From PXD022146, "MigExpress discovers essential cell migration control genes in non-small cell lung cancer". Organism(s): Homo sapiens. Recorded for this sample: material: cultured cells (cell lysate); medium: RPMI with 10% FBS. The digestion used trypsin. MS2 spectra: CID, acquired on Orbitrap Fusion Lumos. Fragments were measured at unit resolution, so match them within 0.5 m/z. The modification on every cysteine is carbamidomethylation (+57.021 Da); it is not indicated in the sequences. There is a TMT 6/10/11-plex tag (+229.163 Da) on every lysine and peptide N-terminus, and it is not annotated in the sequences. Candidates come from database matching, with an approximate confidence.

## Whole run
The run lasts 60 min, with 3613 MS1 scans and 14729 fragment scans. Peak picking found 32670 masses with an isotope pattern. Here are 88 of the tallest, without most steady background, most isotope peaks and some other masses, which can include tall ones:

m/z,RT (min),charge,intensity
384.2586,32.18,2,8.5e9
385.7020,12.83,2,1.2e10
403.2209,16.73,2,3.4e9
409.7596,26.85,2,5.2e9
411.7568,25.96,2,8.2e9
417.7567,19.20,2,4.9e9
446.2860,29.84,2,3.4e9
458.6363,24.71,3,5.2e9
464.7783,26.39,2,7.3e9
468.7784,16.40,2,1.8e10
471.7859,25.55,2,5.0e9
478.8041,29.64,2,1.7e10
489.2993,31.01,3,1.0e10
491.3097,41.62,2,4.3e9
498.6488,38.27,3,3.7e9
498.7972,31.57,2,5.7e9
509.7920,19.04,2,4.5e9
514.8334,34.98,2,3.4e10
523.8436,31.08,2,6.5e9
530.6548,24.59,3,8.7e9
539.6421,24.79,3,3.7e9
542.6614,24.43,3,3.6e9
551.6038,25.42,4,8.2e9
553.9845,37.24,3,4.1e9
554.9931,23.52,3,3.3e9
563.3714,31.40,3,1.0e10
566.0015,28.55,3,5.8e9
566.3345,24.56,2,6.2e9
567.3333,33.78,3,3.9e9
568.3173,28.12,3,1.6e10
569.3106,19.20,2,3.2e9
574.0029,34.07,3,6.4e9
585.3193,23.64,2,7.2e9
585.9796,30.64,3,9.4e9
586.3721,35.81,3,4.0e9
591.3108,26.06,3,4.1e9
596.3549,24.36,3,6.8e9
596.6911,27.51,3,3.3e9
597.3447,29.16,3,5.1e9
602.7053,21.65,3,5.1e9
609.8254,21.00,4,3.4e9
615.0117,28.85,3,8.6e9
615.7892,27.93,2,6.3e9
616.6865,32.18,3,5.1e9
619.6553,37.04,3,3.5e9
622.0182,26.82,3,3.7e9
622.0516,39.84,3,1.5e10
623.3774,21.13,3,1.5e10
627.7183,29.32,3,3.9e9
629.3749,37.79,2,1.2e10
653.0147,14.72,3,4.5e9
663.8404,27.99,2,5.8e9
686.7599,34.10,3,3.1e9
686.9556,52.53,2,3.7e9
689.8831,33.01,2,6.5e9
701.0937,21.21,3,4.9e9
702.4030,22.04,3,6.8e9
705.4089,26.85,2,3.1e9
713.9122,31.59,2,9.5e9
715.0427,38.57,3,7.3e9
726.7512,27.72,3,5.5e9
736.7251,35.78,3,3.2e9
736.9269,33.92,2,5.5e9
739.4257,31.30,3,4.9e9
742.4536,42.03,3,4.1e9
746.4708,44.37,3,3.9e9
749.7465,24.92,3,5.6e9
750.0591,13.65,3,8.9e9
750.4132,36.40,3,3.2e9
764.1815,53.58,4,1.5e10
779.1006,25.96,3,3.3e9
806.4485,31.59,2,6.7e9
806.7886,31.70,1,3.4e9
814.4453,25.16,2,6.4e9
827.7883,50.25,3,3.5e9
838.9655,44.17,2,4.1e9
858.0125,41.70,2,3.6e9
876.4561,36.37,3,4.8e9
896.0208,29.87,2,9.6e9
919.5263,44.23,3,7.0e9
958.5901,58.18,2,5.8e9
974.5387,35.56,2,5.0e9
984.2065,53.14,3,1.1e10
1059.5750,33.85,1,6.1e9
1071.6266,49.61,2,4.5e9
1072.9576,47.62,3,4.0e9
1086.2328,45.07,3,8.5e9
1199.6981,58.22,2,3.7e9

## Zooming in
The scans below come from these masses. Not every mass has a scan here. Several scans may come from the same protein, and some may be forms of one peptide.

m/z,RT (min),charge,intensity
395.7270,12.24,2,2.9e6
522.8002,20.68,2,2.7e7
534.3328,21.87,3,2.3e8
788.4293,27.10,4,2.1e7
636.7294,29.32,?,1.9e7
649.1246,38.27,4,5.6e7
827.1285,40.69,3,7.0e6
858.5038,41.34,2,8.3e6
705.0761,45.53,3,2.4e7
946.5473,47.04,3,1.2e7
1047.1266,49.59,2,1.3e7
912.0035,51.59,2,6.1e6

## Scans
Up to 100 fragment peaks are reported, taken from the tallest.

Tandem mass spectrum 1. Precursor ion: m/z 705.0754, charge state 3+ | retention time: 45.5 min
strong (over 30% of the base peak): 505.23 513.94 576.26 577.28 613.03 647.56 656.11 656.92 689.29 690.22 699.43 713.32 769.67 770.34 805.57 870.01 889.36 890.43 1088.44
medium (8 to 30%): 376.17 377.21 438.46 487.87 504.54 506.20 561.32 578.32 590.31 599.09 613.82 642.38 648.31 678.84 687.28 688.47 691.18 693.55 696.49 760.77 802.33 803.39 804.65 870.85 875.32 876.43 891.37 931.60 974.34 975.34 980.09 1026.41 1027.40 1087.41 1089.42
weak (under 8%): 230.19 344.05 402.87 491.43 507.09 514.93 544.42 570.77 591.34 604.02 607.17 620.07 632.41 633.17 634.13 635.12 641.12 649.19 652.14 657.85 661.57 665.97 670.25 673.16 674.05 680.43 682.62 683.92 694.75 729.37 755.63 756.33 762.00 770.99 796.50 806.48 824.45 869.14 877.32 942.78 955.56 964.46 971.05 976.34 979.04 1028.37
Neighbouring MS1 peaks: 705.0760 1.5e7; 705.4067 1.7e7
Ion assignments: {"y1 +K": 376.17, "y2 +E": 505.23, "y3 +A": 576.26, "y4 +L": 689.29, "y5 +L": 802.33, "y6 +S": 889.36, "y7 +H": 1026.41, "y7²⁺": 513.94, "y11²⁺": 683.92, "b7": 875.32, "b8 +V": 974.34, "b8²⁺": 487.87, "b9 +I": 1087.41, "b10²⁺ +H": 613.03, "b12²⁺ +SL": 713.32, "b13²⁺ +L": 769.67, "b5-H2O": 729.37, "y3+i": 577.28, "y5+i": 803.39}
Rank 1: FESGPGAVIHSLLAEK [99%]
Protein: Bridge-like lipid transfer protein family member 3B (BLTP3B, A0JNW5)

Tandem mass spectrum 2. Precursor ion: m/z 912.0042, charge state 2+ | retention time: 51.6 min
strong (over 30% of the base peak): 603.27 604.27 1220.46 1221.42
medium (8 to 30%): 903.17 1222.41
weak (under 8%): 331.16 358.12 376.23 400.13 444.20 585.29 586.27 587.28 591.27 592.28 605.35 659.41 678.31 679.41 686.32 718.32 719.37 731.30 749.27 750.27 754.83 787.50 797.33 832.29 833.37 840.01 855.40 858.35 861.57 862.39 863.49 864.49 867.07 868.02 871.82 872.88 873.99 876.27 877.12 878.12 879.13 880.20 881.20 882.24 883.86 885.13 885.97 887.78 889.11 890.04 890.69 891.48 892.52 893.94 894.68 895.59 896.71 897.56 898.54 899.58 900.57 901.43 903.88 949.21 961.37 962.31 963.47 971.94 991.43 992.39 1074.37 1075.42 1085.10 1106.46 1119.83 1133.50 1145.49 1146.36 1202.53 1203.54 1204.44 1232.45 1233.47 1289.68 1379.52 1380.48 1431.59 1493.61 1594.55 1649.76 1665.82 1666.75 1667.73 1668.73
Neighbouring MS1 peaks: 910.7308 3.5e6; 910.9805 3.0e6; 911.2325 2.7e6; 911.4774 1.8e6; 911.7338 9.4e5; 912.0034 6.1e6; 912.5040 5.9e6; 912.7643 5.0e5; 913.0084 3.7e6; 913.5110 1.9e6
Ion assignments: {"y5": 603.27, "y7 +ND": 832.29, "y8 +E": 961.37, "y9 +L": 1074.37, "y10 +A": 1145.49, "y11 +S": 1232.45, "y12 +F": 1379.52, "b1 +T": 331.16, "b2 +I": 444.20, "b3 +F": 591.27, "b4 +S": 678.31, "b5 +A": 749.27, "b6 +L": 862.39, "b7 +E": 991.43, "b9 +ND": 1220.46, "y5-H2O": 585.29, "y5-NH3": 586.27, "b9-H2O": 1202.53, "b9-NH3": 1203.54, "precursor-H2O²⁺": 903.17, "y5-NH3+i": 587.28, "b3+i": 592.28, "y5+i": 604.27, "b4+i": 679.41, "y7+i": 833.37, "y8+i": 962.31, "b9-NH3+i": 1204.44}
Rank 1: TIFSALENDPLFAR [99%]
Protein: Peroxisomal acyl-coenzyme A oxidase 3 (ACOX3, O15254)

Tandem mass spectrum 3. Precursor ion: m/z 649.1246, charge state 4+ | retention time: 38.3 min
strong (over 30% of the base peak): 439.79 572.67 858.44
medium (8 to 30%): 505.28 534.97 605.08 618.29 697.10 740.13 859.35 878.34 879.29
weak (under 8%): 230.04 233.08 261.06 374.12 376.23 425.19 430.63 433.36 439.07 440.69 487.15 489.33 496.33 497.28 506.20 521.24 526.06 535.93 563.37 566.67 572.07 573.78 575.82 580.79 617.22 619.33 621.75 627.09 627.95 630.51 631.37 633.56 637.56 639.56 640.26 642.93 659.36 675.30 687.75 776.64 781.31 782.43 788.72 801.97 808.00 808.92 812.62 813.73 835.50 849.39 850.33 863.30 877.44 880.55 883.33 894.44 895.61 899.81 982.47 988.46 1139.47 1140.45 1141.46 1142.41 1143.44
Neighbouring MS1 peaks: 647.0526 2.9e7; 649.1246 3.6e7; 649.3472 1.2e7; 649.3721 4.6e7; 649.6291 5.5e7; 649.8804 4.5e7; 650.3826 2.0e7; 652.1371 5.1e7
Ion assignments: {"y1 +K": 376.23, "y2 +E": 505.28, "y3 +L": 618.29, "y4 +Y": 781.31, "y5 +P": 878.34, "y5²⁺": 439.79, "y6²⁺ +I": 496.33, "b3 +FLH": 627.09, "b7²⁺": 687.75, "b9²⁺ +DL": 801.97, "b9³⁺": 534.97, "b10²⁺ +I": 858.44, "b10³⁺": 572.67, "b11³⁺ +P": 605.08, "b13³⁺ +YL": 697.10, "b10-H2O²⁺": 849.39, "b14³⁺ or y14³⁺": 740.13, "y2+i": 506.20, "y3+i": 619.33, "y4+i": 782.43, "y5+i": 879.29}
Rank 1: FLHCTEKDLIPYLEK [99%]
Protein: U5 small nuclear ribonucleoprotein 200 kDa helicase (SNRNP200, O75643)

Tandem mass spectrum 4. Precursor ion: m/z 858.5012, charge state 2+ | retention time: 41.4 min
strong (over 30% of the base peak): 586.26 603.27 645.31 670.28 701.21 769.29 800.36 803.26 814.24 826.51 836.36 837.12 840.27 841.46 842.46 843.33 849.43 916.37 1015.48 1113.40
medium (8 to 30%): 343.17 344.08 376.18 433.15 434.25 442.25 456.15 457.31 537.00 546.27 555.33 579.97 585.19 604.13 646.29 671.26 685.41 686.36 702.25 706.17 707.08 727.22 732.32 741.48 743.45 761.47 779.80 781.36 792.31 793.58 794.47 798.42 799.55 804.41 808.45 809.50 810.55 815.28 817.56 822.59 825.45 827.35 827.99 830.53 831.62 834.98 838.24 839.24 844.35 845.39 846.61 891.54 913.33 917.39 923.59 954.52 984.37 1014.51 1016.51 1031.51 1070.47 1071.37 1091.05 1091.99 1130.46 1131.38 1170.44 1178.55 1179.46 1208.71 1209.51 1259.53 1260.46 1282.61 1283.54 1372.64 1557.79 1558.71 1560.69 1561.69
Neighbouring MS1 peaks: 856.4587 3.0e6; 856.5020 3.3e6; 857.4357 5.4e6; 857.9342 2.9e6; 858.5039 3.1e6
Ion assignments: {"y1 +K": 376.18, "y2 +G": 433.15, "y3 +I": 546.27, "y4 +G": 603.27, "y5 +Q(+0.98)": 732.32, "y6 +A": 803.26, "y7 +I": 916.37, "y8 +V": 1015.48, "y9 +D": 1130.46, "y10 +E": 1259.53, "y11 +I": 1372.64, "b2 +NI": 457.31, "b3 +E": 586.26, "b4 +D": 701.21, "b5 +V": 800.36, "b6 +I": 913.33, "b7 +A": 984.37, "b8 +Q(+0.98)": 1113.40, "b9 +G": 1170.44, "b10 +I": 1283.54, "y4-H2O": 585.19, "precursor-H2O²⁺": 849.43, "y2+i": 434.25, "y4+i": 604.13, "b4+i": 702.25, "y6+i": 804.41, "y7+i": 917.39, "y8+i": 1016.51, "y9+i": 1131.38, "y10+i": 1260.46}
Rank 1: NIEDVIAQ(+0.98)GIGK [99%]
Protein: Large ribosomal subunit protein P2 (RPLP2, P05387)

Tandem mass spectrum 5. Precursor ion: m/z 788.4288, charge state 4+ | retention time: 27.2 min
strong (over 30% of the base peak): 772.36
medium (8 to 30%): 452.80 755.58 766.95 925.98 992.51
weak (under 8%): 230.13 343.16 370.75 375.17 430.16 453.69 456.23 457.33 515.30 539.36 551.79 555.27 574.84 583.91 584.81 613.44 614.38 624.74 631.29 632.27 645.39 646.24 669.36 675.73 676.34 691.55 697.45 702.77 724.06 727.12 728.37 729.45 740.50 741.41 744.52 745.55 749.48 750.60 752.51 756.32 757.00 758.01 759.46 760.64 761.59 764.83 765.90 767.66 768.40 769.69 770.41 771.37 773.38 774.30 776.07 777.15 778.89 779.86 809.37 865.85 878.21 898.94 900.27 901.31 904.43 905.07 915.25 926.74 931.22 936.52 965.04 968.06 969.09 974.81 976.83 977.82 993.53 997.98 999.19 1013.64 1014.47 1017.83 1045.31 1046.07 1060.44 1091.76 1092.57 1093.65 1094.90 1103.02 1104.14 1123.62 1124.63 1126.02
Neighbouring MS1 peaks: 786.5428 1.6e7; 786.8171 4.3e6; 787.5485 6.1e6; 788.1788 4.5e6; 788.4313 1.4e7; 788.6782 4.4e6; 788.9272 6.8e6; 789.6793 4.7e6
Ion assignments: {"y3 +SIR": 375.17, "y6 +GKD": 904.43, "y6²⁺": 452.80, "b2 +IL": 456.23, "b4 +VN": 669.36, "b5 +A": 740.50, "b7 +CC": 1060.44, "b14²⁺": 992.51, "b16²⁺ +M(+15.99)D": 1123.62, "b19³⁺ or b13-H2O²⁺": 925.98, "b5+i": 741.41}
Rank 1: ILVNACCPGPVKTDM(+15.99)DGKDSIR as its M+1 isotope [98%]
Protein: Carbonyl reductase [NADPH] 3 (CBR3, O75828)

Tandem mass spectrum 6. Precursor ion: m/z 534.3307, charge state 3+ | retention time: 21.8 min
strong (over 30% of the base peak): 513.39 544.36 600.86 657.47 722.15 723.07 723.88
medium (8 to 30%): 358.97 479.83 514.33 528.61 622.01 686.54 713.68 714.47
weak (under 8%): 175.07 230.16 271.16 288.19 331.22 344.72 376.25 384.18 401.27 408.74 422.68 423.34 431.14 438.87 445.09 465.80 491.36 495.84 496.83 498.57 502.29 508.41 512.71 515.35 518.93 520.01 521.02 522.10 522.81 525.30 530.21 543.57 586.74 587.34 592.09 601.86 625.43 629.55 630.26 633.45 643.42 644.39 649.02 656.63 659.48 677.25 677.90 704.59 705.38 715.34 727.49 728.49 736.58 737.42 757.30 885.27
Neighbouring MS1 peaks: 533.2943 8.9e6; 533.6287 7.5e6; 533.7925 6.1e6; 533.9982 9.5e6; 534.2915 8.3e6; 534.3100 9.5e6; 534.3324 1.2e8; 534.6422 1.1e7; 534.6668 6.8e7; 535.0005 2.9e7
Ion assignments: {"y1 +R": 175.07, "y3 +IL": 401.27, "y5 +EI": 643.42, "y6 +N": 757.30, "y8²⁺ +KQ": 622.01, "b3²⁺ +EKQ": 422.68, "b4²⁺ +N": 479.83, "b5²⁺ +E": 544.36, "b6²⁺ +I": 600.86, "b7²⁺ +I": 657.47, "b8²⁺ +L": 713.68, "y2-NH3": 271.16, "b2²⁺ or b1": 358.97, "precursor-H2O³⁺": 528.61, "y5+i": 644.39}
Rank 1: EKQNEIILR [99%]
Protein: Schlafen family member 5 (SLFN5, Q08AF3)

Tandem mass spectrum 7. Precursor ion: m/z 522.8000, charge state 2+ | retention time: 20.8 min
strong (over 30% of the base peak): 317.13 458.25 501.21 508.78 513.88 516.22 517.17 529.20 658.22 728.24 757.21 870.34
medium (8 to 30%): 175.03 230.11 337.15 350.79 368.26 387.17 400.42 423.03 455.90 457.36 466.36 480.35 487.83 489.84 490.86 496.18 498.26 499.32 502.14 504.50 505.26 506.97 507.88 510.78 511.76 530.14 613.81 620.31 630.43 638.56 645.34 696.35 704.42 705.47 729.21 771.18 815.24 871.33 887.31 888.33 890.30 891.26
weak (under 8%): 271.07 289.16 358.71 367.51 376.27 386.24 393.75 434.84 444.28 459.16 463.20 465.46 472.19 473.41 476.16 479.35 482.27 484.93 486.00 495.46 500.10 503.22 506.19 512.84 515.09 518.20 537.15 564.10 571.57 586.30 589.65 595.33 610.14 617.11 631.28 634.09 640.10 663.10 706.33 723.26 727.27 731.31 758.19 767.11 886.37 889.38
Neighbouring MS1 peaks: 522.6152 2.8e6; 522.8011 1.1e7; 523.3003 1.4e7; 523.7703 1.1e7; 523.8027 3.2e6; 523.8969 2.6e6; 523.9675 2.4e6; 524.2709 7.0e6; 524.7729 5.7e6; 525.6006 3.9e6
Ion assignments: {"y1 +R": 175.03, "y3 +VL": 387.17, "y4 +E": 516.22, "y6 +PD": 728.24, "b1 +S": 317.13, "b3 +PD": 529.20, "b4 +E": 658.22, "b5 +V": 757.21, "b6 +L": 870.34, "y2-NH3": 271.07, "y4-H2O": 498.26, "a1": 289.16, "a2": 386.24, "a3": 501.21, "precursor-H2O²⁺": 513.88, "b3+i": 530.14, "y6+i": 729.21, "b5+i": 758.19, "b6+i": 871.33}
Rank 1: SPDEVLR [95%]
Protein: Pleckstrin homology-like domain family A member 2 (PHLDA2, Q53GA4)

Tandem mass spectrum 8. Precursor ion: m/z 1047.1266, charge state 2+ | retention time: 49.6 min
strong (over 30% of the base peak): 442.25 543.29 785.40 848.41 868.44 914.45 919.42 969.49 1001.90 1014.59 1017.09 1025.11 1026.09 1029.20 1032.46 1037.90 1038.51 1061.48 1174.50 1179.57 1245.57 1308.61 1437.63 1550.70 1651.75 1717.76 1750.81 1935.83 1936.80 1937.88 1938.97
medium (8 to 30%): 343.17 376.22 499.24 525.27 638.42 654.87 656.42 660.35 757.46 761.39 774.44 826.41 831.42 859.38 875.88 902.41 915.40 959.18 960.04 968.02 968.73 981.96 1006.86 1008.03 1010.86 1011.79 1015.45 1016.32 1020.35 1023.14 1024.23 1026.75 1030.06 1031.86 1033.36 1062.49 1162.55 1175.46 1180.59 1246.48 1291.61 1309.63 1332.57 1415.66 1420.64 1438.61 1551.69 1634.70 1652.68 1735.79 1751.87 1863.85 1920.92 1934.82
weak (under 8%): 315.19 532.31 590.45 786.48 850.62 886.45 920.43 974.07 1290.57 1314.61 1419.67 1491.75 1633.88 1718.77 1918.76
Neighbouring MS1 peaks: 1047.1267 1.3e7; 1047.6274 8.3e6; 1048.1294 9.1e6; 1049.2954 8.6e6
Ion assignments: {"y1 +K": 376.22, "y2 +R": 532.31, "y3 +Q": 660.35, "y4 +T": 761.39, "y5 +S": 848.41, "y6 +A": 919.42, "y7 +L": 1032.46, "y8 +F": 1179.57, "y8²⁺": 590.45, "y9 +E": 1308.61, "y9²⁺": 654.87, "y10 +E": 1437.63, "y11 +L": 1550.70, "y12 +T": 1651.75, "y12²⁺": 826.41, "y13 +V": 1750.81, "y13²⁺": 875.88, "b1 +L": 343.17, "b2 +V": 442.25, "b3 +T": 543.29, "b4 +L": 656.42, "b5 +E": 785.40, "b6 +E": 914.45, "b7 +F": 1061.48, "b8 +L": 1174.50, "b9 +A": 1245.57, "b10 +S": 1332.57, "b13 +TQR": 1717.76, "b13²⁺": 859.38, "y5-NH3": 831.42, "y6-NH3": 902.41, "y8-NH3": 1162.55, "y9-H2O": 1290.57, "y9-NH3": 1291.61, "y10-H2O": 1419.67, "y10-NH3": 1420.64, "y12-H2O": 1633.88, "b3-H2O": 525.27, "b4-H2O": 638.42, "b10-H2O": 1314.61, "b11-H2O": 1415.66, "a1": 315.19, "a5": 757.46, "a6": 886.45, "precursor-H2O²⁺": 1037.90, "b5+i": 786.48, "b6+i": 915.40, "y6+i": 920.43, "y7+i": 1033.36, "b7+i": 1062.49, "b8+i": 1175.46, "y8+i": 1180.59, "b9+i": 1246.48, "y9+i": 1309.63, "y10+i": 1438.61, "y11+i": 1551.69, "y12+i": 1652.68, "b13+i": 1718.77, "y13+i": 1751.87}
Rank 1: LVTLEEFLASTQRK [99%]
Protein: Nucleobindin-1 (NUCB1, Q02818)

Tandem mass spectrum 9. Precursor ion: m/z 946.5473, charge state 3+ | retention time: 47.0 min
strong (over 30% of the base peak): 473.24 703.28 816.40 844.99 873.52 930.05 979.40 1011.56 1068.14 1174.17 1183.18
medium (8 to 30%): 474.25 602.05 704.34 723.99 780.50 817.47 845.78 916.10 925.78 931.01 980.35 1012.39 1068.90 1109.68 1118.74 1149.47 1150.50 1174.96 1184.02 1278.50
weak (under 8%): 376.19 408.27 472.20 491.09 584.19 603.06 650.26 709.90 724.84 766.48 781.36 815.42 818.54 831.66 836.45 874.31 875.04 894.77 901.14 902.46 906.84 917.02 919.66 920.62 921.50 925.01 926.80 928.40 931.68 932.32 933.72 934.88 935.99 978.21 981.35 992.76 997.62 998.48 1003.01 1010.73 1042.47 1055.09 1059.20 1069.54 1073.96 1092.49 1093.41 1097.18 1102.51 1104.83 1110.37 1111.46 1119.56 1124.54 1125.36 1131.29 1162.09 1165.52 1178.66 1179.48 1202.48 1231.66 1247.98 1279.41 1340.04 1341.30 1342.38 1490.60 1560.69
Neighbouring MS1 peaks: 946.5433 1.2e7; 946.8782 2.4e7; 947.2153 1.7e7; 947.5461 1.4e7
Ion assignments: {"y1 +K": 376.19, "y2 +P": 473.24, "y4 +TE": 703.28, "y5 +I": 816.40, "y6 +Y": 979.40, "y7 +L": 1092.49, "y8 +G": 1149.47, "y9 +E": 1278.50, "y16²⁺": 1069.54, "b3 +LKD": 815.42, "b4 +L": 928.40, "b5 +N": 1042.47, "b6 +C": 1202.48, "b7²⁺ +P": 650.26, "b8²⁺ +F": 723.99, "b9²⁺ +L": 780.50, "b10²⁺ +E": 844.99, "b11²⁺ +G": 873.52, "b12²⁺ +L": 930.05, "b13²⁺ +Y": 1011.56, "b14²⁺ +I": 1068.14, "b15²⁺ +T": 1118.74, "b16²⁺ +E": 1183.18, "b17²⁺ +P": 1231.66, "y3-H2O": 584.19, "b15-H2O²⁺": 1109.68, "b16-H2O²⁺": 1174.17, "b6²⁺ or y3": 602.05, "y2+i": 474.25, "y4+i": 704.34, "y5+i": 817.47, "y6+i": 980.35, "y7+i": 1093.41, "y8+i": 1150.50, "y9+i": 1279.41}
Rank 1: LKDLNCPFLEGLYITEPK [99%]
Protein: HAUS augmin-like complex subunit 7 (HAUS7, Q99871)

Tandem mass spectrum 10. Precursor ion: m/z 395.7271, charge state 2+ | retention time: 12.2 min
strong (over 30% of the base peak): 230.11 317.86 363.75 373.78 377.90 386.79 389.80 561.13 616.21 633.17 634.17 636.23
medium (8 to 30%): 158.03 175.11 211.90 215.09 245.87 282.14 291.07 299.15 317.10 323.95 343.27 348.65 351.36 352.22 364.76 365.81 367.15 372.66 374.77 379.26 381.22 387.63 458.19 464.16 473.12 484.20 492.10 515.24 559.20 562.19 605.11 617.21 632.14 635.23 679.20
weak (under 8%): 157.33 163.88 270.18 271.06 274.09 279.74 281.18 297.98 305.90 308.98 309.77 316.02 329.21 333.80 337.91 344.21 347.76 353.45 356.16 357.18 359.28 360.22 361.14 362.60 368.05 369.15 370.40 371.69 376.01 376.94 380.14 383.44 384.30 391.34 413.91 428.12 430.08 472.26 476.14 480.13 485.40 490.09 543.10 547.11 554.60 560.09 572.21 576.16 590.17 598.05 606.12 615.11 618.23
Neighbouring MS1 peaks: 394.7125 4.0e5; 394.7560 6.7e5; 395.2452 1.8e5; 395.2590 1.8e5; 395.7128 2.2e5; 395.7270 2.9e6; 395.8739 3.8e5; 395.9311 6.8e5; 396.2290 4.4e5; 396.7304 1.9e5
Ion assignments: none made
Rank 1: unknown

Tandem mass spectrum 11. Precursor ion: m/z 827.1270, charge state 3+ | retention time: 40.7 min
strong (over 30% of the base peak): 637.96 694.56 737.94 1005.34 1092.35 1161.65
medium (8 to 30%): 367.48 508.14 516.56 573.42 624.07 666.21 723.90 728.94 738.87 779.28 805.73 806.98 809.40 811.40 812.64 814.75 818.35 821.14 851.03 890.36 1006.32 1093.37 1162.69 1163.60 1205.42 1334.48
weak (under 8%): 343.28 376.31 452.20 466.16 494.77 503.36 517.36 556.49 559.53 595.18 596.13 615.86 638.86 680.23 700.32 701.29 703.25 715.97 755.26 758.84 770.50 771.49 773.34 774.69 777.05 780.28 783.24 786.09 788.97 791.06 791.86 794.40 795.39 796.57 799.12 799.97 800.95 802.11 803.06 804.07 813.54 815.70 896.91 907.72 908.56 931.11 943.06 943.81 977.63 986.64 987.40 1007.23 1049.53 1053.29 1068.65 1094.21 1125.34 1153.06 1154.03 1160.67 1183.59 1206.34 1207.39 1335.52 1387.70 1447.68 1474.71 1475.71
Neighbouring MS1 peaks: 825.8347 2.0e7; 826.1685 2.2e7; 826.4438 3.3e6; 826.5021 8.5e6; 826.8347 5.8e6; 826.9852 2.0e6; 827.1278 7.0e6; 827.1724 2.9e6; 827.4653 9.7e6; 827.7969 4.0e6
Ion assignments: {"y4": 508.14, "y5 +S": 595.18, "y6 +A": 666.21, "y7 +L": 779.28, "y9 +PE": 1005.34, "y9²⁺": 503.36, "y10 +S": 1092.35, "y11 +L": 1205.42, "y12 +E": 1334.48, "y13 +L": 1447.68, "b5²⁺": 516.56, "b6²⁺ +L": 573.42, "b7²⁺ +E": 637.96, "b8 +L": 1387.70, "b8²⁺": 694.56, "b9 +S": 1474.71, "b9²⁺": 737.94, "b11²⁺ +PE": 851.03, "b13²⁺ +LA": 943.06, "b17²⁺": 1153.06, "y8-H2O": 890.36, "b9-H2O²⁺": 728.94, "precursor-H2O³⁺": 821.14, "y5+i": 596.13, "y7+i": 780.28, "y9+i": 1006.32, "y10+i": 1093.37, "y11+i": 1206.34, "y12+i": 1335.52, "b9+i": 1475.71}
Rank 1: GKTWTLELSPELASMTTR [99%]
Protein: Nuclear pore complex protein Nup205 (NUP205, Q92621)

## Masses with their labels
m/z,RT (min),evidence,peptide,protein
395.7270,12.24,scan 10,no label,-
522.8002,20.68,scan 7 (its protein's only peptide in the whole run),SPDEVLR,PHLDA2 (rests on one peptide)
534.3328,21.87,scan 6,EKQNEIILR,SLFN5
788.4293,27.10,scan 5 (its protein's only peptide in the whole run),ILVNACCPGPVKTDM(+15.99)DGKDSIR as its M+1 isotope,CBR3 (rests on one peptide)
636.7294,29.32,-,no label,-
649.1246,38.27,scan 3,FLHCTEKDLIPYLEK,SNRNP200
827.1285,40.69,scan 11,GKTWTLELSPELASMTTR,NUP205
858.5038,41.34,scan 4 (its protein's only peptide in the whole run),NIEDVIAQ(+0.98)GIGK,RPLP2 (rests on one peptide)
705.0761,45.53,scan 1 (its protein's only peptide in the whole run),FESGPGAVIHSLLAEK,BLTP3B (rests on one peptide)
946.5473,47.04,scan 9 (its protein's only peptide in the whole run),LKDLNCPFLEGLYITEPK,HAUS7 (rests on one peptide)
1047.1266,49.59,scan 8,LVTLEEFLASTQRK,NUCB1
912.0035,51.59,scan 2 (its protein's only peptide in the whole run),TIFSALENDPLFAR,ACOX3 (rests on one peptide)